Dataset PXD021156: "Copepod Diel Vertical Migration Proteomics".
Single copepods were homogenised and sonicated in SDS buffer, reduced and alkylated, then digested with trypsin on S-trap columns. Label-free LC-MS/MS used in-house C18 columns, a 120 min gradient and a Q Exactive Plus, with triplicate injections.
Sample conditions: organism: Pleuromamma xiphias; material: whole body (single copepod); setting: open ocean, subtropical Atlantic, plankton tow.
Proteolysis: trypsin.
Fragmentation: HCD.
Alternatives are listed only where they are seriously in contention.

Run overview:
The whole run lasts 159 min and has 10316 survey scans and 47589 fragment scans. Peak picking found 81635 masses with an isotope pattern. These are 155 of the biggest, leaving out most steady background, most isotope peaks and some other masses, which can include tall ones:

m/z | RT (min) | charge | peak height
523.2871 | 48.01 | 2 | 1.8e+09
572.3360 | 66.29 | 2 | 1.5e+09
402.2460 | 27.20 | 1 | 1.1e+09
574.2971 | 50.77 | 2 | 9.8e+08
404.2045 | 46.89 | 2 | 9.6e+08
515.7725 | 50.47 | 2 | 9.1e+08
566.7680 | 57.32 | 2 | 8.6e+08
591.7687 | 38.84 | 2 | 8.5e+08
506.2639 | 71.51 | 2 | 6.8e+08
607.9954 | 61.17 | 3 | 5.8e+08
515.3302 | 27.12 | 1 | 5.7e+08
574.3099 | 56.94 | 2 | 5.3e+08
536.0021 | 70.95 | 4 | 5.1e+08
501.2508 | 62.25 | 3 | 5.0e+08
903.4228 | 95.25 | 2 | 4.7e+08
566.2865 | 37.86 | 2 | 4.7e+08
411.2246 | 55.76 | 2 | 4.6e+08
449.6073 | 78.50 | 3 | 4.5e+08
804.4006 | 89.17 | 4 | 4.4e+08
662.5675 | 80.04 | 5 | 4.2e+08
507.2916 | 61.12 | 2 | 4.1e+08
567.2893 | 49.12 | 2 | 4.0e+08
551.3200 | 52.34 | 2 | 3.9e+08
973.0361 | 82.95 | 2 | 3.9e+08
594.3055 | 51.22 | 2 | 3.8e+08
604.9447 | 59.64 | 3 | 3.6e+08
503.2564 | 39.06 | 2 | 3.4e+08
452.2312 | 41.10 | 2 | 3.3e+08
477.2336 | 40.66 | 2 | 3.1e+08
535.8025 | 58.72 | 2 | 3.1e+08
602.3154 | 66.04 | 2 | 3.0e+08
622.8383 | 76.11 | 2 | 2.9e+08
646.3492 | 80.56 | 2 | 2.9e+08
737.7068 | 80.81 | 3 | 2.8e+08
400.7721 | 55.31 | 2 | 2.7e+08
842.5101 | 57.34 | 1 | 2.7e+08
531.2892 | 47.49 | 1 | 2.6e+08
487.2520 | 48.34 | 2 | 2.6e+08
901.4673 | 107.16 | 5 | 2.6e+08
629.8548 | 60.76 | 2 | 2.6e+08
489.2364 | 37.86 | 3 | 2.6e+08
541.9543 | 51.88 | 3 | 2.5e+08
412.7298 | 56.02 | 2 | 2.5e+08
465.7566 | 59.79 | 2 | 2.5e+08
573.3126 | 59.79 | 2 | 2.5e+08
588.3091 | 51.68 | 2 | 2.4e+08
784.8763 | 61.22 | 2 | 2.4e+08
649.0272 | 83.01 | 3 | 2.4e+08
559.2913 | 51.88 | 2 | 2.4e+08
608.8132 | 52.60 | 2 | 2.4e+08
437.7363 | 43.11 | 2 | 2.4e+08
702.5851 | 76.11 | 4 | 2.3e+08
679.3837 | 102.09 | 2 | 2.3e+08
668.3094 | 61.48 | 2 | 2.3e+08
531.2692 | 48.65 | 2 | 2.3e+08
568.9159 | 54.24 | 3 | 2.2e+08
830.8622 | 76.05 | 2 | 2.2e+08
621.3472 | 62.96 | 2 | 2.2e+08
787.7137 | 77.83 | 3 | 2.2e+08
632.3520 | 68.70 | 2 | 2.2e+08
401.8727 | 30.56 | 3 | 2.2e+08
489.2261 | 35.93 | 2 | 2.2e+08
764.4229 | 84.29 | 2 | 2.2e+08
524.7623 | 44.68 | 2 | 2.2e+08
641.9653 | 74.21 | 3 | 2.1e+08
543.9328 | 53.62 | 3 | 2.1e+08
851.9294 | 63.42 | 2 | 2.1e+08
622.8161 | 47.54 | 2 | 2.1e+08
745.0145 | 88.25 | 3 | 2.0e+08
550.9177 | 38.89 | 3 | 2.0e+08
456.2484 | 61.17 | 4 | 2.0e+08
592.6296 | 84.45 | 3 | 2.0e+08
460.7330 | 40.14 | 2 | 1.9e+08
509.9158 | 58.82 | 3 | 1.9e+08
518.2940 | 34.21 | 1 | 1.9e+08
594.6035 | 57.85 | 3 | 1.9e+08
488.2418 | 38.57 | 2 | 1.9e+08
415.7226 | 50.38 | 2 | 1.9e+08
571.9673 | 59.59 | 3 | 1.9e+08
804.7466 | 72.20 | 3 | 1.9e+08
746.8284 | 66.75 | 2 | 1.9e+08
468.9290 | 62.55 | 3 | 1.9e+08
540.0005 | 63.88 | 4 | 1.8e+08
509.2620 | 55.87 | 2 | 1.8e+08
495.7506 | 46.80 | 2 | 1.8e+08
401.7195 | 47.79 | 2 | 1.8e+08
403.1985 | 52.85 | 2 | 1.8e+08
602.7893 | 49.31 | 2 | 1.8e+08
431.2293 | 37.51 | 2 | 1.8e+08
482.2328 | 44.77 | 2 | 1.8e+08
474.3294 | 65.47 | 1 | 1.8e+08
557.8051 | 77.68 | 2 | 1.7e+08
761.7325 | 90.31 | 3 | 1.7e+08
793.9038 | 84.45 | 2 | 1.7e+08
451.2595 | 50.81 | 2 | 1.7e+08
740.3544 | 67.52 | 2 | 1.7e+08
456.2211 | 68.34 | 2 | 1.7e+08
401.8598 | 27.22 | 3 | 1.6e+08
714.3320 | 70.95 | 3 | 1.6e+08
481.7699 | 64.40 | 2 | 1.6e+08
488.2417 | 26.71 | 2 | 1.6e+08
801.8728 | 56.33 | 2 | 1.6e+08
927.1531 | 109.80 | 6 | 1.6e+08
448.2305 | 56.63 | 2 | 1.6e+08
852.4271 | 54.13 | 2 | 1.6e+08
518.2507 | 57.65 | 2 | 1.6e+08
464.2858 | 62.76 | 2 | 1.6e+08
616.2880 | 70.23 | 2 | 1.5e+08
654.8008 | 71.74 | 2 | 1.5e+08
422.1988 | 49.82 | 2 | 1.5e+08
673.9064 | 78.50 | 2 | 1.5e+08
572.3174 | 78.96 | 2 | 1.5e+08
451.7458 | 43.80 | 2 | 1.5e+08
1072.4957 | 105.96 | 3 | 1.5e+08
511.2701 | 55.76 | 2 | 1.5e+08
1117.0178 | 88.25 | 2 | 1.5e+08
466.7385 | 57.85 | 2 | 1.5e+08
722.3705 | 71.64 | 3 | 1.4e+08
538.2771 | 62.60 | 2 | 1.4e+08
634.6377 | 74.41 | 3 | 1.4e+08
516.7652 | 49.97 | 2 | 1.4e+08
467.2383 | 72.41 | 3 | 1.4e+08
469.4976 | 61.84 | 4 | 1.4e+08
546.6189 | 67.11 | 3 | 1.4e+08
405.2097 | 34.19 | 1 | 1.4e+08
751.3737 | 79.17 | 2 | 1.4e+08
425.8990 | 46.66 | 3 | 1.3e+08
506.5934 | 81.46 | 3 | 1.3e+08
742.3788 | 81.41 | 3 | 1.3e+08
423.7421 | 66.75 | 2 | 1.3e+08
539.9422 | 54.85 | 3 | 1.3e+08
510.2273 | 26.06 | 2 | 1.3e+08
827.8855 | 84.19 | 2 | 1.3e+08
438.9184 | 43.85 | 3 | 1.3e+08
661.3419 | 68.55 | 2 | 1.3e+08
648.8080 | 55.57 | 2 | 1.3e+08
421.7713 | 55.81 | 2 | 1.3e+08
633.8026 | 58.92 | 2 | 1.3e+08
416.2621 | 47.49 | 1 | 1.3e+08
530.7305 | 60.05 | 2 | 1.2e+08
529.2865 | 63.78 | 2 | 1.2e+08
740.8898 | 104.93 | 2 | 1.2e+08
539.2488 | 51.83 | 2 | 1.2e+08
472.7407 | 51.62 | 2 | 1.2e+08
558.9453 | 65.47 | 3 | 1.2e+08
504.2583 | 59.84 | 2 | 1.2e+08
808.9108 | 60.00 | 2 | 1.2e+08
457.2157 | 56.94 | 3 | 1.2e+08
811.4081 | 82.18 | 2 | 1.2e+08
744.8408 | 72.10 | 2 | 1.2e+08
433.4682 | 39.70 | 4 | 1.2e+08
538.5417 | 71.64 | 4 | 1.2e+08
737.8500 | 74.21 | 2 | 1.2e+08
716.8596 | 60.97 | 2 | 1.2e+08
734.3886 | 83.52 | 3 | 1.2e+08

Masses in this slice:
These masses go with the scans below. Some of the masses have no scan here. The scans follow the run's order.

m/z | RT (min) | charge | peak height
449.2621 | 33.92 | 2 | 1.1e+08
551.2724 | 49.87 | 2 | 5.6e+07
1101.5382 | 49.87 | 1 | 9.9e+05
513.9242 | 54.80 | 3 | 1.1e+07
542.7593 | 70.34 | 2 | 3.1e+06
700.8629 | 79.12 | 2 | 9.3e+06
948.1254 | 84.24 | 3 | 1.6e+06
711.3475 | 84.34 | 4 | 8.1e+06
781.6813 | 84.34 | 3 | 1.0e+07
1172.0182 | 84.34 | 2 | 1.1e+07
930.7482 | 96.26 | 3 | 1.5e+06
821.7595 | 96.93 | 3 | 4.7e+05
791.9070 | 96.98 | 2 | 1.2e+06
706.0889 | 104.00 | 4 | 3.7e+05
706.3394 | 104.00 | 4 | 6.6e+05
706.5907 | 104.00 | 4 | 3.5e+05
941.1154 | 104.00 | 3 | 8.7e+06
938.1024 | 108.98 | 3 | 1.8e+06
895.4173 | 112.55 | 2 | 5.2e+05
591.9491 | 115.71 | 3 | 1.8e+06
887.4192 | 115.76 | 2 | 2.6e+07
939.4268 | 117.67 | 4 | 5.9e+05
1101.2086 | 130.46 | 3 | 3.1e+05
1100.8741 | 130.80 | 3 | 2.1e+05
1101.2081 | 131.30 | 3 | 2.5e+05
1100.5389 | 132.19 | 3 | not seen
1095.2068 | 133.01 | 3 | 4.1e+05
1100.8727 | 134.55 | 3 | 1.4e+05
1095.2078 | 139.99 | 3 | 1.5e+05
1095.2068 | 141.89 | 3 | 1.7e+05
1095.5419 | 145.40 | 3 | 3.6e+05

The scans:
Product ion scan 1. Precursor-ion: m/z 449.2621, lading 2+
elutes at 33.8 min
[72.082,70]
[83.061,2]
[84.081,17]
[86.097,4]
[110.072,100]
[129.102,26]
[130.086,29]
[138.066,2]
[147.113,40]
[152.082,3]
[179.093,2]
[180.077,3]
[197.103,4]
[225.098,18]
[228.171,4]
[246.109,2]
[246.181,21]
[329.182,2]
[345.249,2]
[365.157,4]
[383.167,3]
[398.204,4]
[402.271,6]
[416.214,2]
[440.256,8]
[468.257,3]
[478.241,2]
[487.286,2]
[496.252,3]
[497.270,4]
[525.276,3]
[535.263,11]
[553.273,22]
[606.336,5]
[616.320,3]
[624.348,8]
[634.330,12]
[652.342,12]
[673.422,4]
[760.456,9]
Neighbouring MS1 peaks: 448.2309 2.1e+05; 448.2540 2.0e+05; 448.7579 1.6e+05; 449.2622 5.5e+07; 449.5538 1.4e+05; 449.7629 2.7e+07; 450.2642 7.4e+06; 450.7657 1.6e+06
Top hit: HSTGVAVVK
ID confidence: more likely than not, 65%
Competing matches: SHTGVAVVK (less likely, 10%); something else (less likely, 25%)
Labelled peaks, taking the likeliest candidate:
imm. V 72.08
imm. K-NH3 84.08
imm. H 110.07
y1-H2O 129.10
y1-NH3 130.09
y1 147.11
a2 197.10
b2 225.10
y2-H2O 228.17
STG internal 246.11
y2 246.18
TGVA internal 329.18
y3 345.25
b4-H2O 365.16
b4 383.17
precursor-H2O^2+ 440.26
a6 525.28
b6-H2O 535.26
b6 553.27
a7 624.35
b7-H2O 634.33
b7 652.34
y7 673.42
y8 760.46

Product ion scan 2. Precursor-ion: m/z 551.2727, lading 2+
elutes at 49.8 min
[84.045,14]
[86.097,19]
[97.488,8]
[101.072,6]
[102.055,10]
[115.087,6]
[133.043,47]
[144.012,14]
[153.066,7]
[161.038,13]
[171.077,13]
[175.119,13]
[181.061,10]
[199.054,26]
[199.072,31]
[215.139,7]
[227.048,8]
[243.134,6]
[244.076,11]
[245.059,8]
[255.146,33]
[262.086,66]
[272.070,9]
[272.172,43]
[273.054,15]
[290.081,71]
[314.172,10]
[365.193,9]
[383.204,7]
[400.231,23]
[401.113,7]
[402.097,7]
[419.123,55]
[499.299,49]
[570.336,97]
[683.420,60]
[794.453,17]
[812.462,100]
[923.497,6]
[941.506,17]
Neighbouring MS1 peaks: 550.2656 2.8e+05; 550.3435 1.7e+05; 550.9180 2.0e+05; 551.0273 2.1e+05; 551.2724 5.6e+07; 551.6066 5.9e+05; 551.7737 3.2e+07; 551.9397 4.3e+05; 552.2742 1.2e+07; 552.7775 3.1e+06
Top hit: C[+57.0215]EELGLQPR
ID confidence: almost certain, 99%
Labelled peaks:
imm. E-H2O 84.05
imm. L/I 86.10
imm. Q 101.07
imm. E 102.06
a1 133.04
y1 175.12
EL-CO internal 215.14
EL internal 243.13
y2-NH3 255.15
a2 262.09
b2-H2O 272.07
y2 272.17
b2 290.08
y3-NH3 383.20
y3 400.23
b3-H2O 401.11
b3 419.12
y5 570.34
y6 683.42
y7-H2O 794.45
y7 812.46
y8-H2O 923.50
y8 941.51

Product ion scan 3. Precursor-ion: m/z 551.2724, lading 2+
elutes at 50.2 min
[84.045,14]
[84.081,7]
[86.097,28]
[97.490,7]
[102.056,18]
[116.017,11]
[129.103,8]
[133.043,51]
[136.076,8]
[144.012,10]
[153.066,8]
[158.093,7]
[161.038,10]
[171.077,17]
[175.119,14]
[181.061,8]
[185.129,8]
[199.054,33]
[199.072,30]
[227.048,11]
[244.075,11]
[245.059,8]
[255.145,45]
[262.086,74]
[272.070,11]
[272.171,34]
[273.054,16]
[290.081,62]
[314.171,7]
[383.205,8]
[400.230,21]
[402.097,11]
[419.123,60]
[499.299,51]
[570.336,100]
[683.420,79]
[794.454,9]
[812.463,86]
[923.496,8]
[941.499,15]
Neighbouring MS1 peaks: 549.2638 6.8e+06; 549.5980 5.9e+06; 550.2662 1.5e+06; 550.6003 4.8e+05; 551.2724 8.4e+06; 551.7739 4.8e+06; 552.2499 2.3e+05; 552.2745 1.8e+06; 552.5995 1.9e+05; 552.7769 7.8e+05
Same precursor as scan 2 and at about the same time. The peaks in common include scan 2's b3, y1, y2, y3, y5, y6, y7 and y8.
Top hit: C[+57.0215]EELGLQPR
ID confidence: almost certain, 99%
Labelled peaks:
imm. E-H2O 84.05
imm. L/I 86.10
imm. E 102.06
a1 133.04
y1-NH3 158.09
y1 175.12
y2-NH3 255.15
a2 262.09
b2-H2O 272.07
y2 272.17
b2 290.08
y3-NH3 383.21
y3 400.23
b3 419.12
y5 570.34
y6 683.42
y7-H2O 794.45
y7 812.46
y8-H2O 923.50
y8 941.50

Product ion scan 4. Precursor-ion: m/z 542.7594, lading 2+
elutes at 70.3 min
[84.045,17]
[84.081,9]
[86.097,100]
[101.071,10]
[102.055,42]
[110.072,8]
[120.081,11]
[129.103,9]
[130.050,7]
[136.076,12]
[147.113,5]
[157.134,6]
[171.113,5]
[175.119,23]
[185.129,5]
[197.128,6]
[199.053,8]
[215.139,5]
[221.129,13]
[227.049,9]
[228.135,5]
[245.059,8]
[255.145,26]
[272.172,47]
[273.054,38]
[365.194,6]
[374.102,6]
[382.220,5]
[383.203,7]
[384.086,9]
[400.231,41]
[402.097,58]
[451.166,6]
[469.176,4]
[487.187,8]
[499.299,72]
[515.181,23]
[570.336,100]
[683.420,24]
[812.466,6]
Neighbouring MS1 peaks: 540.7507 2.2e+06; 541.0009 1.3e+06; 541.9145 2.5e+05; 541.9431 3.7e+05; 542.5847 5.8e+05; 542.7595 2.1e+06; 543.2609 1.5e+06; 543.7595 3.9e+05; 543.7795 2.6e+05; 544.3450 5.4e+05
Relative to scan 3, this peptide measures about 17.03 Da lighter. Recurring here: that scan's y1, y2, y3, y5, y6 and y7. Moved by the same mass: scan 3's b2 to 273.05, b3 to 402.10.
Top hit: C[+39.9949]EELGLQPR
ID confidence: more likely than not, 75%
Competing matches: something else (less likely, 25%)
Labelled peaks:
imm. E-H2O 84.05
imm. L/I 86.10
imm. Q 101.07
imm. E 102.06
LG internal 171.11
y1 175.12
a2 245.06
y2-NH3 255.15
y2 272.17
b2 273.05
a3 374.10
y3-H2O 382.22
y3-NH3 383.20
b3-H2O 384.09
y3 400.23
b3 402.10
a4 487.19
b4 515.18
y5 570.34
y6 683.42
y7 812.47

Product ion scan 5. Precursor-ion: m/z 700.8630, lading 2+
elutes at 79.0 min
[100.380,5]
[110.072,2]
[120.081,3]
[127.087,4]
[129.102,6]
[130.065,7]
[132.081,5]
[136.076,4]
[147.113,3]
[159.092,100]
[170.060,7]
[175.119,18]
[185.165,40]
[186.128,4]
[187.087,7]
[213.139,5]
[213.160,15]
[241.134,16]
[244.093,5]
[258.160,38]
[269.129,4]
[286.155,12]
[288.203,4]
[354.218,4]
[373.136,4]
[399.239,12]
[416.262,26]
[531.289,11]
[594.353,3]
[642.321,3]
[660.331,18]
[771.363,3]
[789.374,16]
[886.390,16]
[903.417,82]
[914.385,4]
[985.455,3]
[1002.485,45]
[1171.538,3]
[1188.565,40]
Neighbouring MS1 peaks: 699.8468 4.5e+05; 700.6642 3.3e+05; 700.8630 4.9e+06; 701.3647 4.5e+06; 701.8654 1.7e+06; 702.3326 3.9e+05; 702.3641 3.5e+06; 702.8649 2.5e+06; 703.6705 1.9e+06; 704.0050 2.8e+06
Top hit: LVWVNEEDQIR
ID confidence: less likely, 35%
Competing matches: LVWVNEEDQLR (less likely, 30%); IVWVNEEDQLR (less likely, 30%)
Labelled peaks, taking the likeliest candidate:
imm. W 159.09
y1 175.12
a2 185.17
b2 213.16
NE internal 244.09
VW-CO internal 258.16
VW internal 286.16
y2 288.20
NEE internal 373.14
b3 399.24
y3 416.26
y4 531.29
y5-H2O 642.32
y5 660.33
y6-H2O 771.36
y6 789.37
y7-NH3 886.39
y7 903.42
b8 985.46
y8 1002.49
y9-NH3 1171.54
y9 1188.57

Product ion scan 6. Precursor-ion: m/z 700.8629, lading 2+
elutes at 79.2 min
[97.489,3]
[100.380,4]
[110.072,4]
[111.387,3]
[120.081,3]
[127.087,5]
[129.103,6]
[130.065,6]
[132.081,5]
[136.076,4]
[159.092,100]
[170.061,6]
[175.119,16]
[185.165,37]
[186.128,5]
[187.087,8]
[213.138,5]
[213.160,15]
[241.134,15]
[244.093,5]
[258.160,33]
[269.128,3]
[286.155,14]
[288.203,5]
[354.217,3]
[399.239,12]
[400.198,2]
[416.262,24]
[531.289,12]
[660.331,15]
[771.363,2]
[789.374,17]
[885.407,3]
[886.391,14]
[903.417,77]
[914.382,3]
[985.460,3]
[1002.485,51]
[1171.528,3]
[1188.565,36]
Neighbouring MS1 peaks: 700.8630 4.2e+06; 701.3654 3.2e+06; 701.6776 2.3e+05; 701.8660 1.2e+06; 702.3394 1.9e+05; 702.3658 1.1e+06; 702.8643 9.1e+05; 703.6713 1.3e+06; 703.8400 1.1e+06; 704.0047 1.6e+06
Top hit: LVWVNEEDQIR
ID confidence: less likely, 35%
Competing matches: LVWVNEEDQLR (less likely, 30%); IVWVNEEDQLR (less likely, 30%)
Labelled peaks, taking the likeliest candidate:
imm. W 159.09
y1 175.12
a2 185.17
b2 213.16
NE internal 244.09
VW-CO internal 258.16
VW internal 286.16
y2 288.20
b3 399.24
WVN internal 400.20
y3 416.26
y4 531.29
y5 660.33
y6-H2O 771.36
y6 789.37
y7-H2O 885.41
y7-NH3 886.39
y7 903.42
b8 985.46
y8 1002.49
y9-NH3 1171.53
y9 1188.57

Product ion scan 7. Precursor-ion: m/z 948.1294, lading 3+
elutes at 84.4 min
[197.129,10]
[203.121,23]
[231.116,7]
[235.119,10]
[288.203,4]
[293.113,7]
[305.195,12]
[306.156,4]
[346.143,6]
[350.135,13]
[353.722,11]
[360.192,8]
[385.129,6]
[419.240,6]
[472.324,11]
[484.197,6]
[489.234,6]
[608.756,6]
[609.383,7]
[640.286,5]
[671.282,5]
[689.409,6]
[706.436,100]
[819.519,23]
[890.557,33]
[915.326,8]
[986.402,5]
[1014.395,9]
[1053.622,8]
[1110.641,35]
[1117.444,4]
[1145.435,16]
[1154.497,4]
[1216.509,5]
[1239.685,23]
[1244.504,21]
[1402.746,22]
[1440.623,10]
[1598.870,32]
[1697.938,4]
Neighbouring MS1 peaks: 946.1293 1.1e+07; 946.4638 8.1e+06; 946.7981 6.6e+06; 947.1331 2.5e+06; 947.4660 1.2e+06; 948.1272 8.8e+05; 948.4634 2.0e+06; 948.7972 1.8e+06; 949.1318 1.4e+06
Top hit: VC[+57.0215]DSGDGVSHMVPVYEGYALPHAILR
ID confidence: almost certain, 99%
Labelled peaks:
VP internal 197.13
MV-CO internal 203.12
MV internal 231.12
PH internal 235.12
y2 288.20
YE internal 293.11
y5^2+ 305.20
PHA internal 306.16
YEG internal 350.14
y6^2+ 353.72
PVY internal 360.19
ALPH internal 419.24
y4 472.32
PVYE internal 489.23
y5 609.38
b13^2+ 671.28
y6-NH3 689.41
y6 706.44
y7 819.52
y8 890.56
a10 986.40
b10 1014.40
y9 1053.62
y10 1110.64
a11 1117.44
b11 1145.44
a12 1216.51
y11 1239.69
b12 1244.50
y12 1402.75
b14 1440.62
y14 1598.87
y15 1697.94

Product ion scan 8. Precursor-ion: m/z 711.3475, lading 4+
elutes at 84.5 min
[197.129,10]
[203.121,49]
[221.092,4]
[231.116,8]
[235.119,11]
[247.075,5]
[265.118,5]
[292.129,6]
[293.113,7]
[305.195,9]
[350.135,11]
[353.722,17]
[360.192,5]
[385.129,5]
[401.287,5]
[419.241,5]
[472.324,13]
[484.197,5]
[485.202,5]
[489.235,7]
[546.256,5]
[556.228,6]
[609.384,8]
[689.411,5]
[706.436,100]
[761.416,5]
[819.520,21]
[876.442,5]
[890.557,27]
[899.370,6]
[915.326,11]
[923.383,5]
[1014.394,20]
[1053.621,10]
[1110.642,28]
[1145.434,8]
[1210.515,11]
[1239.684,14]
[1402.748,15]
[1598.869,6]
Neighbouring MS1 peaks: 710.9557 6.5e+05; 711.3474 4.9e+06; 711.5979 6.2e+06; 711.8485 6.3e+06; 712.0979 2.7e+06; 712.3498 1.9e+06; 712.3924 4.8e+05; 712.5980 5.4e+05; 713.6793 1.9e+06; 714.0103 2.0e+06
The same neutral mass as scan 7, in a different charge state and at about the same time. The peaks in common include that scan's y6^2+, y7, y8, y9, y10, y11, y12 and y14.
Top hit: VC[+57.0215]DSGDGVSHMVPVYEGYALPHAILR
ID confidence: almost certain, 99%
Labelled peaks:
VP internal 197.13
MV-CO internal 203.12
GY internal 221.09
MV internal 231.12
PH internal 235.12
YE-CO internal 265.12
GYA internal 292.13
YE internal 293.11
y5^2+ 305.20
YEG internal 350.14
y6^2+ 353.72
PVY internal 360.19
y3 401.29
ALPH internal 419.24
y4 472.32
PVYE internal 489.24
PVYEG internal 546.26
y5 609.38
y6-NH3 689.41
y6 706.44
y7 819.52
y8 890.56
b10 1014.39
y9 1053.62
y10 1110.64
b11 1145.43
y11 1239.68
y12 1402.75
y14 1598.87

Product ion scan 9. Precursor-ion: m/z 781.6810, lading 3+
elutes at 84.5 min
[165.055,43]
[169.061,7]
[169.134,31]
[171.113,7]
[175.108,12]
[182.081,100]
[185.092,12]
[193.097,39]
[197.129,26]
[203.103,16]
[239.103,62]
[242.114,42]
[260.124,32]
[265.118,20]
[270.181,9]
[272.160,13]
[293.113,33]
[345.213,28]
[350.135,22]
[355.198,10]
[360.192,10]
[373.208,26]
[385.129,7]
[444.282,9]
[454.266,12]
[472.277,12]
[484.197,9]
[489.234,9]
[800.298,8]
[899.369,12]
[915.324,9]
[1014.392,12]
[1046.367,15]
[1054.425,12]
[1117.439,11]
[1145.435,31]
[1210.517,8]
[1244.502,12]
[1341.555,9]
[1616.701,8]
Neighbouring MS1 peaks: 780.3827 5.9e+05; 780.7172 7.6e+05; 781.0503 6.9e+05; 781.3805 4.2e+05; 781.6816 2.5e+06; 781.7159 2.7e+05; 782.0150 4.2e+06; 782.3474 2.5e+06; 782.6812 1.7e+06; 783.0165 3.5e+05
Top hit: TTGLVC[+57.0215]DSGDGVSHMVPVYEGY
ID confidence: highly likely, 90%
Labelled peaks:
VP-CO internal 169.13
GL internal 171.11
a2 175.11
y1 182.08
b2-H2O 185.09
VP internal 197.13
b2 203.10
y2 239.10
b3-H2O 242.11
b3 260.12
YE-CO internal 265.12
GLV internal 270.18
TGL internal 272.16
YE internal 293.11
a4 345.21
y3-H2O 350.14
b4-H2O 355.20
PVY internal 360.19
b4 373.21
a5 444.28
b5-H2O 454.27
b5 472.28
PVYE internal 489.23
b16 1616.70

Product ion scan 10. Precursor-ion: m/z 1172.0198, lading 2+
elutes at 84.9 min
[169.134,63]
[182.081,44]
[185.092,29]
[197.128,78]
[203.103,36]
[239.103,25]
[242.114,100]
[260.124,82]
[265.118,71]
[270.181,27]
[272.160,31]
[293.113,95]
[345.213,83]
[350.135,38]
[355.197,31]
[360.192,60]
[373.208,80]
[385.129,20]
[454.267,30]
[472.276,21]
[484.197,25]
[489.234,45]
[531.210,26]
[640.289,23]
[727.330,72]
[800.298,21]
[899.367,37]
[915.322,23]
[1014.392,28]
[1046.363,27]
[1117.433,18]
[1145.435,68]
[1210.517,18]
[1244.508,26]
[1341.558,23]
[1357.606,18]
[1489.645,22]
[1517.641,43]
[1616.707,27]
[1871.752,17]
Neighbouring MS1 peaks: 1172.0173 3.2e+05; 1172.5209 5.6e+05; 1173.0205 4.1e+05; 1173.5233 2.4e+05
Same neutral mass as scan 9, at another charge and at about the same time. Shared peaks include that scan's b2, b3, b4, b5, b16, y1 and y2.
Top hit: TTGLVC[+57.0215]DSGDGVSHMVPVYEGY
ID confidence: highly likely, 90%
Labelled peaks:
VP-CO internal 169.13
y1 182.08
b2-H2O 185.09
VP internal 197.13
b2 203.10
y2 239.10
b3-H2O 242.11
b3 260.12
YE-CO internal 265.12
GLV internal 270.18
TGL internal 272.16
YE internal 293.11
a4 345.21
y3-H2O 350.14
b4-H2O 355.20
PVY internal 360.19
b4 373.21
b5-H2O 454.27
b5 472.28
PVYE internal 489.23
y4 531.21
y6 727.33
a15 1489.65
b15 1517.64
b16 1616.71
y17 1871.75

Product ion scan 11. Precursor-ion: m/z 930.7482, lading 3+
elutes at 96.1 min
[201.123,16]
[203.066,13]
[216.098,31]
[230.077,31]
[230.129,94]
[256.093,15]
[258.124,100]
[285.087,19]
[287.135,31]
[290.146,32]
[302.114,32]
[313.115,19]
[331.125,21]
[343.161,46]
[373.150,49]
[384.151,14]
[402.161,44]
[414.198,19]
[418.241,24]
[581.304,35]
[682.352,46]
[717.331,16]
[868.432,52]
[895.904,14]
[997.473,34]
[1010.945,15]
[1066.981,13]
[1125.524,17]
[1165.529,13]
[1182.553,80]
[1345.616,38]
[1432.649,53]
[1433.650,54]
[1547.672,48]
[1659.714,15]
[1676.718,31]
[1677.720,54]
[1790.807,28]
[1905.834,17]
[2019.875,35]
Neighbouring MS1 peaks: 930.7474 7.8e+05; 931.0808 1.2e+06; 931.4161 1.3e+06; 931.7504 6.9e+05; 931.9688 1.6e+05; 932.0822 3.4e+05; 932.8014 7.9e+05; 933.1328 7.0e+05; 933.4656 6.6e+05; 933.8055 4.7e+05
Top hit: no reliable match

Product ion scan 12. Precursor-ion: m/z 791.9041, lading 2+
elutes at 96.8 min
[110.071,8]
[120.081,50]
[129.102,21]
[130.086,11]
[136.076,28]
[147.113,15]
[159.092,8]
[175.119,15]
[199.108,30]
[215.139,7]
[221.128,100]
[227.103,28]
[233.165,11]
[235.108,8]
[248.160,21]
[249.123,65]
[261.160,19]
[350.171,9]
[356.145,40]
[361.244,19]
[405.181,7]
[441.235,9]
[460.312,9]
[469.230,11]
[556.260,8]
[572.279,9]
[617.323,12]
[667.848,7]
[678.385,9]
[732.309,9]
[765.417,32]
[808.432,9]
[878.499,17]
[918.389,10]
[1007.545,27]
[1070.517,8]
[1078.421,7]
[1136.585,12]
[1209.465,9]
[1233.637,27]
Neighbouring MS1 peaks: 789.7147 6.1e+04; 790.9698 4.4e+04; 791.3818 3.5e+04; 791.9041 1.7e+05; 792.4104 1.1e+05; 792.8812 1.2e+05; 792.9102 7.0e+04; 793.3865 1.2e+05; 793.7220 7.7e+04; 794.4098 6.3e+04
Top hit: SFNPEEISSMVLTK via the M+1 peak
ID confidence: highly likely, 90%
Labelled peaks:
imm. F 120.08
y1-H2O 129.10
y1-NH3 130.09
y1 147.11
b2 235.11
y2 248.16
PEE internal 356.15
y3 361.24
SSMV internal 405.18
y4 460.31
PEEI internal 469.23
PEEIS internal 556.26
y11^2+ 617.32
y6 678.39
y7 765.42
y8 878.50
y9 1007.55
y10 1136.59
y11 1233.64

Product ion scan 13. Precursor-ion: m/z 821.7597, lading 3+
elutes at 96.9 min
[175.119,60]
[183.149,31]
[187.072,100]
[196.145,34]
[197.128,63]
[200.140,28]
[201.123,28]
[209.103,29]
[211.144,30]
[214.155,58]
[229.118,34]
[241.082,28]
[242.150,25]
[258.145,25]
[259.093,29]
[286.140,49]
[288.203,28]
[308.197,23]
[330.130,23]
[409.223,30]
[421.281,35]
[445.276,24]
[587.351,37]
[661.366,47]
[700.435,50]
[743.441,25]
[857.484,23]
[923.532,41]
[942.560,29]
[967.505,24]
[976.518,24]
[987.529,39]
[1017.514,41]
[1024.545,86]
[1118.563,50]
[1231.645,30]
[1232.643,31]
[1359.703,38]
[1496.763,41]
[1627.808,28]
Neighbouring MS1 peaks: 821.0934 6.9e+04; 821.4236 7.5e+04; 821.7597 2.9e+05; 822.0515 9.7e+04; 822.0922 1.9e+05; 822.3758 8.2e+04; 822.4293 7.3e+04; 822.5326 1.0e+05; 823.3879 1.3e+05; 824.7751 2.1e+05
Top hit: PGVVEAGLIMHQLTC[+57.0215]NGVLEGIR
ID confidence: highly likely, 90%
Labelled peaks:
y1 175.12
AGL internal 242.15
y2 288.20
y5 587.35
y7 743.44
y8 857.48
y9 1017.51
y10 1118.56
y11 1231.65
b12 1232.64
y12 1359.70
y13 1496.76
y14 1627.81

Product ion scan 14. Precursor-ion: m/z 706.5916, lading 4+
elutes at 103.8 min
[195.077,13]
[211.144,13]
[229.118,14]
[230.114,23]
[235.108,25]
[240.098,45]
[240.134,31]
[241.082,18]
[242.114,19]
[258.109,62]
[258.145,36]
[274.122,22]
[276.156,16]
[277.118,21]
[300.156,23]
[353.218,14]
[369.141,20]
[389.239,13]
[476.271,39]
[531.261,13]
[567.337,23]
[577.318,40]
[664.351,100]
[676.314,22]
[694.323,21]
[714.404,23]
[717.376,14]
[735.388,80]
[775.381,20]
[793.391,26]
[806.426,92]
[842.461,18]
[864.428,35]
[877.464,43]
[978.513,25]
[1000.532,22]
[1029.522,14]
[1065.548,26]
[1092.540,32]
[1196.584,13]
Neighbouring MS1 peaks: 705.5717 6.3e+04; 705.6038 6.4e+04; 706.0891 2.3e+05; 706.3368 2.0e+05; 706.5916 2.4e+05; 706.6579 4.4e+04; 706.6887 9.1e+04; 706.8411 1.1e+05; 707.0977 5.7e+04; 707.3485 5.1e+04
Top hit: EKLC[+57.0215]YVALDFEQEM[+15.9949]ATAAASTSLEK via the M+2 peak
ID confidence: almost certain, 99%
Labelled peaks:
LD internal 229.12
AAS internal 230.11
EQ-H2O internal 240.10
b2-H2O 240.13
EQ internal 258.11
b2 258.15
LC[+57.0215] internal 274.12
y2 276.16
FE internal 277.12
ALD internal 300.16
b3-H2O 353.22
y3 389.24
y4 476.27
b4 531.26
y5 577.32
y6 664.35
b5-H2O 676.31
b5 694.32
y7-H2O 717.38
y7 735.39
b6-H2O 775.38
b6 793.39
y8 806.43
b7 864.43
y9 877.46
y10 978.51
b9 1092.54
y12 1196.58

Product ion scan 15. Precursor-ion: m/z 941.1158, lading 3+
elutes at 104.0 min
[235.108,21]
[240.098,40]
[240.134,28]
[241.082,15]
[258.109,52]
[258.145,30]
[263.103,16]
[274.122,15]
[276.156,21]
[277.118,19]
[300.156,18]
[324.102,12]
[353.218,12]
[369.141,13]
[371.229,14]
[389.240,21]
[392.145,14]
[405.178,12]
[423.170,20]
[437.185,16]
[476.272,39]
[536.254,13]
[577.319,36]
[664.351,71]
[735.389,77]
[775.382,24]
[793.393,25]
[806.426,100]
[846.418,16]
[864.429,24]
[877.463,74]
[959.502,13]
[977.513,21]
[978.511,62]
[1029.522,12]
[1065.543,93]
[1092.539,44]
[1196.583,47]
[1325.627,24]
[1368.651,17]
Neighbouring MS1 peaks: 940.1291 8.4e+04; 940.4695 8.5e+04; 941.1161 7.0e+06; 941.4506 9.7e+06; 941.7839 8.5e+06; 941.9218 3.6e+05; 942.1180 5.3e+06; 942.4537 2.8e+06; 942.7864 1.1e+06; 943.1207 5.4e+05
Top hit: EKLC[+57.0215]YVALDFEQEM[+15.9949]ATAAASTSLEK
ID confidence: almost certain, 99%
Labelled peaks:
DF-CO internal 235.11
EQ-H2O internal 240.10
b2-H2O 240.13
EQ internal 258.11
b2 258.15
DF internal 263.10
LC[+57.0215] internal 274.12
y2 276.16
FE internal 277.12
ALD internal 300.16
C[+57.0215]Y internal 324.10
b3-H2O 353.22
b3 371.23
y3 389.24
DFE internal 392.15
FEQ internal 405.18
C[+57.0215]YV internal 423.17
LC[+57.0215]Y internal 437.19
y4 476.27
LC[+57.0215]YV internal 536.25
y5 577.32
y6 664.35
y7 735.39
b6-H2O 775.38
b6 793.39
y8 806.43
b7-H2O 846.42
b7 864.43
y9 877.46
b8-H2O 959.50
b8 977.51
y10 978.51
b9 1092.54
y12 1196.58
y13 1325.63
b11 1368.65

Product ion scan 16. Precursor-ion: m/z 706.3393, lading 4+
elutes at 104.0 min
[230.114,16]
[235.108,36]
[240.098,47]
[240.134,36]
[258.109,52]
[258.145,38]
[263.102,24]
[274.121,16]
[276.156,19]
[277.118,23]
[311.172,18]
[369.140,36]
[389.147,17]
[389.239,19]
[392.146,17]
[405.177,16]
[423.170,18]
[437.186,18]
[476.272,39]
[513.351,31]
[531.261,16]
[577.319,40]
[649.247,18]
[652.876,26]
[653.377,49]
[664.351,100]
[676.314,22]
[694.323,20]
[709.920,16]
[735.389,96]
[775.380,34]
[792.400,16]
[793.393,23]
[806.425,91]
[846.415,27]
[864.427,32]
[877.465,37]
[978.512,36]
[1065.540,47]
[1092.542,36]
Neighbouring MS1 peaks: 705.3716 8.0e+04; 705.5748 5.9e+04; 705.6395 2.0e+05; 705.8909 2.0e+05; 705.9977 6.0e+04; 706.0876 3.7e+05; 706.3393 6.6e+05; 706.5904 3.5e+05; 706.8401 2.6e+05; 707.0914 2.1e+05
Top hit: EKLC[+57.0215]YVALDFEQEM[+15.9949]ATAAASTSLEK via the M+1 peak
ID confidence: almost certain, 99%
Labelled peaks:
AAS internal 230.11
DF-CO internal 235.11
EQ-H2O internal 240.10
b2-H2O 240.13
EQ internal 258.11
b2 258.15
DF internal 263.10
LC[+57.0215] internal 274.12
y2 276.16
FE internal 277.12
y3 389.24
DFE internal 392.15
FEQ internal 405.18
C[+57.0215]YV internal 423.17
LC[+57.0215]Y internal 437.19
y4 476.27
b4 531.26
y5 577.32
y6 664.35
b5-H2O 676.31
b5 694.32
y7 735.39
b6-H2O 775.38
b6 793.39
y8 806.43
b7-H2O 846.42
b7 864.43
y9 877.47
y10 978.51
b9 1092.54

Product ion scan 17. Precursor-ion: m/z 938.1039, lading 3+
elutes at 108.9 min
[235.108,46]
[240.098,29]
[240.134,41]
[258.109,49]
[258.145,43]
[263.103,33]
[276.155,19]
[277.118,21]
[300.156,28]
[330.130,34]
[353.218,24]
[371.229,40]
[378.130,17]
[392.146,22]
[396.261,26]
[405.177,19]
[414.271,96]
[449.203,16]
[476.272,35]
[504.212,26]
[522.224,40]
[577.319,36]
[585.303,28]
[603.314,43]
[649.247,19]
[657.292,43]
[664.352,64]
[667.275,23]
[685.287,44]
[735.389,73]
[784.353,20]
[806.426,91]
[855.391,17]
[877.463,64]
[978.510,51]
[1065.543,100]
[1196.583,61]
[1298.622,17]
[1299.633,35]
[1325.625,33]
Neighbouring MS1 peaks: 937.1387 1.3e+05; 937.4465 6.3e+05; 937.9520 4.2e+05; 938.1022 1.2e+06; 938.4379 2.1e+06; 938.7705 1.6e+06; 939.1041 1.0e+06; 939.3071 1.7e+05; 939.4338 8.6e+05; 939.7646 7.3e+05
Relative to scan 15, the neutral mass is about 9.04 Da lighter. Recurring here: scan 15's y5, y6, y7, y8, y9, y10, y12 and y13. Moved by the same mass: that scan's b6 to 784.35, b7 to 855.39.
Top hit: EKLC[+47.9847]YVALDFEQEM[+15.9949]ATAAASTSLEK
ID confidence: highly likely, 90%
Labelled peaks:
DF-CO internal 235.11
EQ-H2O internal 240.10
b2-H2O 240.13
EQ internal 258.11
b2 258.15
DF internal 263.10
y2 276.16
FE internal 277.12
ALD internal 300.16
b3-H2O 353.22
b3 371.23
DFE internal 392.15
FEQ internal 405.18
y4 476.27
b4-H2O 504.21
b4 522.22
y5 577.32
a5 657.29
y6 664.35
b5-H2O 667.28
b5 685.29
y7 735.39
b6 784.35
y8 806.43
b7 855.39
y9 877.46
y10 978.51
y12 1196.58
y13 1325.63

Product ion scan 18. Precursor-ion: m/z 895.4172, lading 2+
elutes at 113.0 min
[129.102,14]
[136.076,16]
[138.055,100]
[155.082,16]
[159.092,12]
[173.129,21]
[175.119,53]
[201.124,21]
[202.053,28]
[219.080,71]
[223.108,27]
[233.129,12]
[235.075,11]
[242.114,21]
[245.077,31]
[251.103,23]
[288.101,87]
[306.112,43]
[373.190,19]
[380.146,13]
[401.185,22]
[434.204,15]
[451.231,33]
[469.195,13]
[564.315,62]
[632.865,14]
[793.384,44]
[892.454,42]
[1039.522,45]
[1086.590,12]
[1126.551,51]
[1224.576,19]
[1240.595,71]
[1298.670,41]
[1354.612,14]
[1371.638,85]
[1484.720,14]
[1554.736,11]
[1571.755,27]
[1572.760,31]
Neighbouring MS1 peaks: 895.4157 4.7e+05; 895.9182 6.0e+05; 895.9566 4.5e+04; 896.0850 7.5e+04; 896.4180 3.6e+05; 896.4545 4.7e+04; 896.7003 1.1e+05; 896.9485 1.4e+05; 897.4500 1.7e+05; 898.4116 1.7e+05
Top hit: AM[+15.9949]SIMNSFVNDIFER
ID confidence: almost certain, 99%
Labelled peaks:
b2-CH4SO 155.08
SI-CO internal 173.13
y1 175.12
SI internal 201.12
b2 219.08
M[+15.9949]S internal 235.08
b3-CH4SO 242.11
b3-H2O 288.10
b3 306.11
b4-H2O 401.19
y3-NH3 434.20
y3 451.23
y4 564.32
y6 793.38
y7 892.45
y8 1039.52
y9 1126.55
y10 1240.60
y11-NH3 1354.61
y11 1371.64
y12 1484.72
y13-NH3 1554.74
y13 1571.76
y13 iso1 1572.76

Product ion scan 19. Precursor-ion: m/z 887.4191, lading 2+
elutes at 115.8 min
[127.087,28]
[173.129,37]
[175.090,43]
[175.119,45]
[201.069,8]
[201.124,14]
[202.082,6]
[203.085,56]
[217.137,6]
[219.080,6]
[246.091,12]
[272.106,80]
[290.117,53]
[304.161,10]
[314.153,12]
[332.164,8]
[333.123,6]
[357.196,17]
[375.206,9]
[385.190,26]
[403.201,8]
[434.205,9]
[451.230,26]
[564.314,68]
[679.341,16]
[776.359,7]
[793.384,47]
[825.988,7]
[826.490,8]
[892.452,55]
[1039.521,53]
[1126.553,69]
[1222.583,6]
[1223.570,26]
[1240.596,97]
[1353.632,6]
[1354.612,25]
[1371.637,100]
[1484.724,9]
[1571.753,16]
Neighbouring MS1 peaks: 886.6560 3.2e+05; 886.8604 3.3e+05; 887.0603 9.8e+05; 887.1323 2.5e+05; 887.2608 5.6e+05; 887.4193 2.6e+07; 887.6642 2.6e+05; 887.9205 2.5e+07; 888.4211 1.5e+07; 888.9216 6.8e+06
Against scan 18, the neutral mass is about 16.00 Da lighter. Recurring here: scan 18's y6, y7, y8, y9, y10, y11, y12 and y13. Moved by the same mass: scan 18's b2 to 203.09, b3 to 290.12.
Top hit: AMSIMNSFVNDIFER
ID confidence: almost certain, 99%
Labelled peaks:
SI-CO internal 173.13
a2 175.09
y1 175.12
MS-H2O internal 201.07
SI internal 201.12
NS internal 202.08
b2 203.09
MS internal 219.08
MN internal 246.09
b3-H2O 272.11
b3 290.12
y2 304.16
MSI-H2O internal 314.15
MSI internal 332.16
MNS internal 333.12
a4 375.21
b4-H2O 385.19
b4 403.20
y3-NH3 434.21
y3 451.23
y4 564.31
y5 679.34
y6-NH3 776.36
y6 793.38
y7 892.45
y8 1039.52
y9 1126.55
y10-H2O 1222.58
y10-NH3 1223.57
y10 1240.60
y11-H2O 1353.63
y11-NH3 1354.61
y11 1371.64
y12 1484.72
y13 1571.75

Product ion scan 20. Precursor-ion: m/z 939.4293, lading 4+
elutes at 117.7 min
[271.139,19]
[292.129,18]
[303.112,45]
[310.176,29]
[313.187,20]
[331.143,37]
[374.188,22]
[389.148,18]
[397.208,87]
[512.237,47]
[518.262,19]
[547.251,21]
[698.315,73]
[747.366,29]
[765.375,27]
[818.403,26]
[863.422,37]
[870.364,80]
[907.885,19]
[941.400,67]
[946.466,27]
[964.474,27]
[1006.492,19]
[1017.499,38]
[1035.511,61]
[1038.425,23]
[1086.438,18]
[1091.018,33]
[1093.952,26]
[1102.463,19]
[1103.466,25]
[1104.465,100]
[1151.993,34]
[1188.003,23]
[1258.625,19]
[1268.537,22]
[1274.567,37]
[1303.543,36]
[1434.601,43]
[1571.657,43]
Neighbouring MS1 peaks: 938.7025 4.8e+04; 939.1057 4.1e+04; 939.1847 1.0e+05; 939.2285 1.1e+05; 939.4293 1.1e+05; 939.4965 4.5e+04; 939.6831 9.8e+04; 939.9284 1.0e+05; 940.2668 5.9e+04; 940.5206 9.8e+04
Top hit: TATSGFTLGKAIAC[+57.0215]AVEFDNQHC[+57.0215]GIYAGDWDSYK via the M+1 peak
ID confidence: highly likely, 90%
Labelled peaks:
SGF internal 292.13
AC[+57.0215]A internal 303.11
y2 310.18
C[+57.0215]AV internal 331.14
WDS internal 389.15
y3 397.21
y4 512.24
b6-H2O 547.25
y5 698.32
b9-H2O 818.40
y7 870.36
y8 941.40
y17^2+ 1038.43
y18-H2O^2+ 1093.95
y9 1104.47
y20^2+ 1188.00
y11 1274.57
y22^2+ 1303.54
y12 1434.60
y13 1571.66

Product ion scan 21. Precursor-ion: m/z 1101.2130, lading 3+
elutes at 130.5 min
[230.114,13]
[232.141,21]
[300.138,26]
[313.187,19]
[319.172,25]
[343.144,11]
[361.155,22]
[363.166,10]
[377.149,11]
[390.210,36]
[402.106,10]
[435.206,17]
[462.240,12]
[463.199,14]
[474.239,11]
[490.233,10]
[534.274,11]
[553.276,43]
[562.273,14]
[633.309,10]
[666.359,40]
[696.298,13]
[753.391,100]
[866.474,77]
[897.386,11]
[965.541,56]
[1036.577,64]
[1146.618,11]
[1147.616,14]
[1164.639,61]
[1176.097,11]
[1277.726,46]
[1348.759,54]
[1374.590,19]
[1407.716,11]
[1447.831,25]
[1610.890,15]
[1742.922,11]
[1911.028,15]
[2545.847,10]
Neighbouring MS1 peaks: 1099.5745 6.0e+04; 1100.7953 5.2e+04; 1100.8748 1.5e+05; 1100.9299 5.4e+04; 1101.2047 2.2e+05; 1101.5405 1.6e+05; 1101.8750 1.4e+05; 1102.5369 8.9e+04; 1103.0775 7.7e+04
Top hit: MTQIMFETFNMPAM[+15.9949]YVAIQAVLSLYASGR via the M+2 peak
ID confidence: about even, 55%
Competing matches: MTQIM[+15.9949]FETFNMPAMYVAIQAVLSLYASGR via the M+2 peak (less likely, 35%)
Labelled peaks, taking the likeliest candidate:
TQ internal 230.11
y2 232.14
MPA internal 300.14
AIQ internal 313.19
y3 319.17
b3-H2O 343.14
b3 361.16
TFN internal 363.17
y4 390.21
b4 474.24
y5 553.28
y6 666.36
y7 753.39
y8 866.47
y9 965.54
y10 1036.58
y11-H2O 1146.62
y11-NH3 1147.62
y11 1164.64
y12 1277.73
y13 1348.76
b11 1374.59
y14 1447.83
y15 1610.89

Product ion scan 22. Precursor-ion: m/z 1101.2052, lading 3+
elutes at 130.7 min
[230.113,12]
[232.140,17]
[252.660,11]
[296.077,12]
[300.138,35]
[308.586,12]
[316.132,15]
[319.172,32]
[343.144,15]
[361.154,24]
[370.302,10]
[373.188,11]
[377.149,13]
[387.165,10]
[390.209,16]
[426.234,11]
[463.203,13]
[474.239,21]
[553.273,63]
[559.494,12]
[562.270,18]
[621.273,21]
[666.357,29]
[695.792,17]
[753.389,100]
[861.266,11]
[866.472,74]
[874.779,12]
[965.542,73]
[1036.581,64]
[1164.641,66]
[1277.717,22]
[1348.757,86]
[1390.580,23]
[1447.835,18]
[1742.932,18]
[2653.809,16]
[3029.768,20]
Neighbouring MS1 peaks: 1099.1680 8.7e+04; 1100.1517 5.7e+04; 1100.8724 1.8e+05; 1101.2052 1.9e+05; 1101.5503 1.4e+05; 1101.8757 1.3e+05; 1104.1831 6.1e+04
Top hit: MTQIM[+15.9949]FETFNMPAMYVAIQAVLSLYASGR via the M+2 peak
ID confidence: more likely than not, 80%
Competing matches: MTQIMFETFNM[+15.9949]PAMYVAIQAVLSLYASGR via the M+2 peak (less likely, 10%)
Labelled peaks, taking the likeliest candidate:
TQ internal 230.11
y2 232.14
MPA internal 300.14
y3 319.17
b3-H2O 343.14
b3 361.15
y4-NH3 373.19
y4 390.21
PAMY internal 463.20
b4 474.24
y5 553.27
PAMYV internal 562.27
b5 621.27
y6 666.36
y7 753.39
y8 866.47
y9 965.54
y10 1036.58
y11 1164.64
y12 1277.72
y13 1348.76
b11 1390.58
y14 1447.84

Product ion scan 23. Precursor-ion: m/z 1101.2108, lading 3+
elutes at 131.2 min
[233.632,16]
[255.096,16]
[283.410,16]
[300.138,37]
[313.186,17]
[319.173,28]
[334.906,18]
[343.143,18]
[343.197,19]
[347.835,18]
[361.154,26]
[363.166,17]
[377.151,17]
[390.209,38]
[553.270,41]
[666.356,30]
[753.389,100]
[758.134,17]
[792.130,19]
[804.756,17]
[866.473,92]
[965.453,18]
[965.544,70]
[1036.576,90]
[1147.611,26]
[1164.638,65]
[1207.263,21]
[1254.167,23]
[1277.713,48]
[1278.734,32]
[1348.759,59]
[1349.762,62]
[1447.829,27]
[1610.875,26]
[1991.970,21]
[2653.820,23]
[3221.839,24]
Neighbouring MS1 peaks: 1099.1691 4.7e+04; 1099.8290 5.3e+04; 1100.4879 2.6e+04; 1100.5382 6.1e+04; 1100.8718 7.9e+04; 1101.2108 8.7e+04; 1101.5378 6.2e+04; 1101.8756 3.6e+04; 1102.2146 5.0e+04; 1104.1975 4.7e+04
Top hit: MTQIM[+15.9949]FETFNMPAMYVAIQAVLSLYASGR via the M+2 peak
ID confidence: less likely, 35%
Competing matches: MTQIMFETFNM[+15.9949]PAMYVAIQAVLSLYASGR via the M+2 peak (less likely, 35%); MTQIMFETFNMPAM[+15.9949]YVAIQAVLSLYASGR via the M+2 peak (less likely, 25%)
Labelled peaks, taking the likeliest candidate:
MPA internal 300.14
AIQ internal 313.19
y3 319.17
b3-H2O 343.14
TQI internal 343.20
b3 361.15
TFN internal 363.17
y4 390.21
y5 553.27
y6 666.36
y7 753.39
y8 866.47
y9 965.54
y10 1036.58
y11-NH3 1147.61
y11 1164.64
y12 1277.71
y13 1348.76
y13 iso1 1349.76
y14 1447.83
y15 1610.88

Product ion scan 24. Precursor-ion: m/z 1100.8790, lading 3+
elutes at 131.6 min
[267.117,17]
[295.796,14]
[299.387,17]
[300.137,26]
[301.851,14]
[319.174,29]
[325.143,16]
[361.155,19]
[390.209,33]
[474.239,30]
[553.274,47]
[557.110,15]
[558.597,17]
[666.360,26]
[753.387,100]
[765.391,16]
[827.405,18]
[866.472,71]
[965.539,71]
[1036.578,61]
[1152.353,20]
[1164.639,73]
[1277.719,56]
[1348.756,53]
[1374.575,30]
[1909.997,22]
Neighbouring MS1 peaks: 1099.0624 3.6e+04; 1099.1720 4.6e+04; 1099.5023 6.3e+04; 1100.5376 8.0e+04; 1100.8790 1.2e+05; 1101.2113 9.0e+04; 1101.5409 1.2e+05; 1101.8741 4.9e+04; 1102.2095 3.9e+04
Top hit: MTQIM[+15.9949]FETFNMPAMYVAIQAVLSLYASGR via the M+1 peak
ID confidence: more likely than not, 80%
Competing matches: MTQIMFESFNMPAMYVTIQAVLSLYASGR via the M+1 peak (less likely, 5%)
Labelled peaks, taking the likeliest candidate:
MPA internal 300.14
y3 319.17
b3 361.16
y4 390.21
b4 474.24
y5 553.27
y6 666.36
y7 753.39
y8 866.47
y9 965.54
y10 1036.58
y11 1164.64
y12 1277.72
y13 1348.76
y18 1910.00

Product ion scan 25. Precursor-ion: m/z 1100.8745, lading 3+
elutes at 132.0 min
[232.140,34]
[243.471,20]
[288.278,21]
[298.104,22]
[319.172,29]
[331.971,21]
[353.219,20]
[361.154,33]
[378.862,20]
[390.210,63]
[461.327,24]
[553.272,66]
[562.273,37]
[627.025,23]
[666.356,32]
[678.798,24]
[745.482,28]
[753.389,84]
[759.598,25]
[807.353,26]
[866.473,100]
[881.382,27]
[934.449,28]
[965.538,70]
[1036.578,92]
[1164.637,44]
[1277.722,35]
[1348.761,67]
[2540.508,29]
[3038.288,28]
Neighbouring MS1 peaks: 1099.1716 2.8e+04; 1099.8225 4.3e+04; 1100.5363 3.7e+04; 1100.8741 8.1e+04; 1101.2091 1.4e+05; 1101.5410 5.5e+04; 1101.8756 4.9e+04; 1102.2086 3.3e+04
Top hit: MTQIMFETFNMPAM[+15.9949]YVAIQAVLSLYASGR via the M+1 peak
ID confidence: about even, 45%
Competing matches: MTQIMFETFNM[+15.9949]PAMYVAIQAVLSLYASGR via the M+1 peak (about even, 40%); MTQIM[+15.9949]FETFNMPAMYVAIQAVLSLYASGR via the M+1 peak (less likely, 10%)
Labelled peaks, taking the likeliest candidate:
y2 232.14
y3 319.17
b3 361.15
y4 390.21
y5 553.27
y6 666.36
y7 753.39
y8 866.47
b7 881.38
y9 965.54
y10 1036.58
y11 1164.64
y12 1277.72
y13 1348.76

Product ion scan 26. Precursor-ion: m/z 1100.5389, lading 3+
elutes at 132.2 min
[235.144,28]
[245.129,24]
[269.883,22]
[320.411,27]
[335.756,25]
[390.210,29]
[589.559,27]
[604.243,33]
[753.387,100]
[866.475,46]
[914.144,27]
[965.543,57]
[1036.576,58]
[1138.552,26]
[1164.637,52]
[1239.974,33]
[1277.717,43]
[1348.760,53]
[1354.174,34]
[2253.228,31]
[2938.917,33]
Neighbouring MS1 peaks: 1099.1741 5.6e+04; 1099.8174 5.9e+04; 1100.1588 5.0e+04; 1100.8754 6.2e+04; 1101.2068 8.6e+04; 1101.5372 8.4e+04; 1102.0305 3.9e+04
Top hit: MTQIM[+15.9949]FETFNMPAMYVAIQAVLSLYASGR
ID confidence: less likely, 35%
Competing matches: M[+15.9949]TQIMFETFNMPAMYVAIQAVLSLYASGR (less likely, 20%); MTQIMFETFNMPAM[+15.9949]YVAIQAVLSLYASGR (less likely, 15%); MTQIMFETFNM[+15.9949]PAMYVAIQAVLSLYASGR (less likely, 10%); something else (less likely, 20%)
Labelled peaks, taking the likeliest candidate:
y4 390.21
b5-NH3 604.24
y7 753.39
y8 866.48
y9 965.54
y10 1036.58
y11 1164.64
y12 1277.72
y13 1348.76

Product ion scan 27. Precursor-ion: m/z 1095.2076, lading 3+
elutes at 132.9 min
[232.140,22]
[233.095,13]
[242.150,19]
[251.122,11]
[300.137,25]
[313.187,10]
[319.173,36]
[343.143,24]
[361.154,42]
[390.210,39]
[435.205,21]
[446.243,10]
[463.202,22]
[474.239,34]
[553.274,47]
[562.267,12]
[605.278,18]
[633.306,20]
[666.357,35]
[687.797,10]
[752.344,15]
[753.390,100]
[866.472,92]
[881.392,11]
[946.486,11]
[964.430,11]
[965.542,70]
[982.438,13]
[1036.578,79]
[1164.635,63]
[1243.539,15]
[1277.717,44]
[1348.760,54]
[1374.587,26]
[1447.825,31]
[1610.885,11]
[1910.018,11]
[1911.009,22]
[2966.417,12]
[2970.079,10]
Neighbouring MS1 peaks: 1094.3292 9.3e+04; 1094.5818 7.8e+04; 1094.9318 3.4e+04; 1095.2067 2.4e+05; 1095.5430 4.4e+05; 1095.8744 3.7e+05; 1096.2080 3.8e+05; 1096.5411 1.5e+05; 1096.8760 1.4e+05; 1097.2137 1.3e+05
Top hit: MTQIMFETFNMPAMYVAIQAVLSLYASGR
ID confidence: almost certain, 99%
Labelled peaks:
y2 232.14
b2 233.10
QI internal 242.15
MPA internal 300.14
AIQ internal 313.19
y3 319.17
b3-H2O 343.14
b3 361.15
y4 390.21
a4 446.24
PAMY internal 463.20
b4 474.24
y5 553.27
PAMYV internal 562.27
b5 605.28
PAMYVA internal 633.31
y6 666.36
b6 752.34
y7 753.39
y8 866.47
b7 881.39
b8-H2O 964.43
y9 965.54
b8 982.44
y10 1036.58
y11 1164.64
b10 1243.54
y12 1277.72
y13 1348.76
b11 1374.59
y14 1447.83
y15 1610.89
y18 1910.02
y18 iso1 1911.01

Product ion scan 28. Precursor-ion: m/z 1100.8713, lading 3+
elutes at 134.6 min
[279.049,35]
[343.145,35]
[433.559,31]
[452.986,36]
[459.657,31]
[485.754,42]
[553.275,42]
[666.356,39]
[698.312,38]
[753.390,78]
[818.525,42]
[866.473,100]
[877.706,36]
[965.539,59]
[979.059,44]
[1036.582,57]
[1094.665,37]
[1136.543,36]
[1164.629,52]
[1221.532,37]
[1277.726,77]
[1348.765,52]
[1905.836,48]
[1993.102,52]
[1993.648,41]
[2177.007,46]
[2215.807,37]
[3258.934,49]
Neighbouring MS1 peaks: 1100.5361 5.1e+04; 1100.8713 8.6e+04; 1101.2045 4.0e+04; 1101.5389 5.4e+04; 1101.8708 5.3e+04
Top hit: MTQIM[+15.9949]FETFNMPAMYVAIQAVLSLYASGR via the M+1 peak
ID confidence: less likely, 35%
Competing matches: MTQIMFETFNMPAM[+15.9949]YVAIQAVLSLYASGR via the M+1 peak (less likely, 30%); MTQIMFETFNM[+15.9949]PAMYVAIQAVLSLYASGR via the M+1 peak (less likely, 25%); something else (less likely, 10%)
Labelled peaks, taking the likeliest candidate:
b3-H2O 343.15
y5 553.28
y6 666.36
y7 753.39
y8 866.47
y9 965.54
y10 1036.58
y11 1164.63
y12 1277.73
y13 1348.77

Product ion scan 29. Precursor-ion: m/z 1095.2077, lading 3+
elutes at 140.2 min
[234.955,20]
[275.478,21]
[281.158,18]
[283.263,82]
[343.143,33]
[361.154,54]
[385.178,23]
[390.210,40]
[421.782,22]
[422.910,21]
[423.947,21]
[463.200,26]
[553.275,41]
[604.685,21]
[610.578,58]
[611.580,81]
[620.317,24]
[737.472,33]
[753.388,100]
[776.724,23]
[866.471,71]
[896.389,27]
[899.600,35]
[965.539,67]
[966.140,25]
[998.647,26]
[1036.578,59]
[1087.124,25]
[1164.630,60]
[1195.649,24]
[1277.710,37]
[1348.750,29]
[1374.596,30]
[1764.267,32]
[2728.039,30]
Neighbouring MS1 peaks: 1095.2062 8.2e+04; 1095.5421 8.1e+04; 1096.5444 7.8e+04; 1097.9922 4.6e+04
Top hit: MTQIMFETFNMPAMFVSIQAVLSLYASGR
ID confidence: about even, 40%
Competing matches: MTQIMFETFNMPAMYVAIQAVLSLYASGR (less likely, 30%); MTQMMFETFNLPAMFVSIQAVLSLYASGR (less likely, 15%)
Labelled peaks, taking the likeliest candidate:
b3-H2O 343.14
b3 361.15
y4 390.21
y5 553.28
y7 753.39
y8 866.47
y9 965.54
y10 1036.58
y11 1164.63
y12 1277.71
b11 1374.60

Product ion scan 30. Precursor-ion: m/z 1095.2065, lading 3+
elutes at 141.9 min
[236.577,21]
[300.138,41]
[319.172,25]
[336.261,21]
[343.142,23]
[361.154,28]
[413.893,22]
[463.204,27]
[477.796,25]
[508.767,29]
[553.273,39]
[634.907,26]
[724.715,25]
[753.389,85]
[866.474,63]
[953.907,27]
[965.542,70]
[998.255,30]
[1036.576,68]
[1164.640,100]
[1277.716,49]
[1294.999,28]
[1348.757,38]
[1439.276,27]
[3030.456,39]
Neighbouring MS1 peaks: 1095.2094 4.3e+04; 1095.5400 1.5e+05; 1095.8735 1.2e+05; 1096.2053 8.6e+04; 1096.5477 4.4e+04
Same precursor as scan 27, but 9 min later. The peaks in common include scan 27's y5, y7, y8, y9, y10, y11, y12 and y13.
Top hit: MTQIMFETFNMPAMYVAIQAVLSLYASGR
ID confidence: more likely than not, 75%
Competing matches: MTQIMFETFNMPAMFVSIQAVLSLYASGR (less likely, 10%); something else (less likely, 15%)
Labelled peaks, taking the likeliest candidate:
MPA internal 300.14
y3 319.17
b3-H2O 343.14
b3 361.15
PAMY internal 463.20
y5 553.27
y7 753.39
y8 866.47
y9 965.54
y10 1036.58
y11 1164.64
y12 1277.72
y13 1348.76

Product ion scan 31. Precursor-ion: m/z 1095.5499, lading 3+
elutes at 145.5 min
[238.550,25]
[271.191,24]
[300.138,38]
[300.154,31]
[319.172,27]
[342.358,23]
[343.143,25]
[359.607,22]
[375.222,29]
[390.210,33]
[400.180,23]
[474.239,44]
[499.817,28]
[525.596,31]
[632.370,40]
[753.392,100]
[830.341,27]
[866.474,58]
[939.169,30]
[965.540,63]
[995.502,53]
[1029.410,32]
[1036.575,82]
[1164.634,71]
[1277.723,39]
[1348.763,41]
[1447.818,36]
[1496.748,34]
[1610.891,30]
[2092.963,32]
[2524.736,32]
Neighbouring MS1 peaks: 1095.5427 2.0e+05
Top hit: MTQIMFETFNMPAMYVAIQAVLSLYASGR via the M+1 peak
ID confidence: highly likely, 90%
Labelled peaks:
MPA internal 300.14
y3 319.17
b3-H2O 343.14
y4 390.21
b4 474.24
y7 753.39
y8 866.47
y9 965.54
y10 1036.58
y11 1164.63
y12 1277.72
y13 1348.76
y14 1447.82
y15 1610.89

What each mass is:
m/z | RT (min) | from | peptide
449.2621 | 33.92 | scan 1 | HSTGVAVVK (uncertain)
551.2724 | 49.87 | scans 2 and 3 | C[+57.0215]EELGLQPR
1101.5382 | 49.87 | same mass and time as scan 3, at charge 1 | C[+57.0215]EELGLQPR
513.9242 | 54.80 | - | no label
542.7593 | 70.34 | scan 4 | C[+39.9949]EELGLQPR (uncertain)
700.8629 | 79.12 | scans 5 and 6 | LVWVNEEDQIR (I or L uncertain)
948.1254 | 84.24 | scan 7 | VC[+57.0215]DSGDGVSHMVPVYEGYALPHAILR
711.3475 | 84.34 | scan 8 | VC[+57.0215]DSGDGVSHMVPVYEGYALPHAILR
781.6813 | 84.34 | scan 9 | TTGLVC[+57.0215]DSGDGVSHMVPVYEGY
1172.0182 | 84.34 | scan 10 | TTGLVC[+57.0215]DSGDGVSHMVPVYEGY
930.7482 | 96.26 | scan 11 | no label
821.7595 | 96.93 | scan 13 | PGVVEAGLIMHQLTC[+57.0215]NGVLEGIR
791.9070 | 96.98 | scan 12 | SFNPEEISSMVLTK via the M+1 peak
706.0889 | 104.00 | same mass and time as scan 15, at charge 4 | EKLC[+57.0215]YVALDFEQEM[+15.9949]ATAAASTSLEK
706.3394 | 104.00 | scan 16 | EKLC[+57.0215]YVALDFEQEM[+15.9949]ATAAASTSLEK via the M+1 peak
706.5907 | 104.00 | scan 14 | EKLC[+57.0215]YVALDFEQEM[+15.9949]ATAAASTSLEK via the M+2 peak
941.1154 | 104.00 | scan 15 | EKLC[+57.0215]YVALDFEQEM[+15.9949]ATAAASTSLEK
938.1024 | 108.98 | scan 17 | EKLC[+47.9847]YVALDFEQEM[+15.9949]ATAAASTSLEK
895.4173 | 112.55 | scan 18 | AM[+15.9949]SIMNSFVNDIFER
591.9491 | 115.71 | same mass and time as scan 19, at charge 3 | AMSIMNSFVNDIFER
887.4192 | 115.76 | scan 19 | AMSIMNSFVNDIFER
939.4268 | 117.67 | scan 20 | TATSGFTLGKAIAC[+57.0215]AVEFDNQHC[+57.0215]GIYAGDWDSYK via the M+1 peak
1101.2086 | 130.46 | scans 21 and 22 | MTQIM[+15.9949]FETFNMPAMYVAIQAVLSLYASGR via the M+2 peak (site uncertain)
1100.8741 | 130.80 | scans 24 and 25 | MTQIM[+15.9949]FETFNMPAMYVAIQAVLSLYASGR via the M+1 peak (uncertain)
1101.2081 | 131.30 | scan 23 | MTQIM[+15.9949]FETFNMPAMYVAIQAVLSLYASGR via the M+2 peak (site uncertain)
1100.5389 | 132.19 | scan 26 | MTQIM[+15.9949]FETFNMPAMYVAIQAVLSLYASGR (site uncertain)
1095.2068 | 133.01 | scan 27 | MTQIMFETFNMPAMYVAIQAVLSLYASGR
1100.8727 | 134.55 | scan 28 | MTQIM[+15.9949]FETFNMPAMYVAIQAVLSLYASGR via the M+1 peak (site uncertain)
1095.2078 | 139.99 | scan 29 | MTQIMFETFNMPAMFVSIQAVLSLYASGR (only a guess)
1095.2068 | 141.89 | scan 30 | MTQIMFETFNMPAMYVAIQAVLSLYASGR (uncertain)
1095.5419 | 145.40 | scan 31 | MTQIMFETFNMPAMYVAIQAVLSLYASGR via the M+1 peak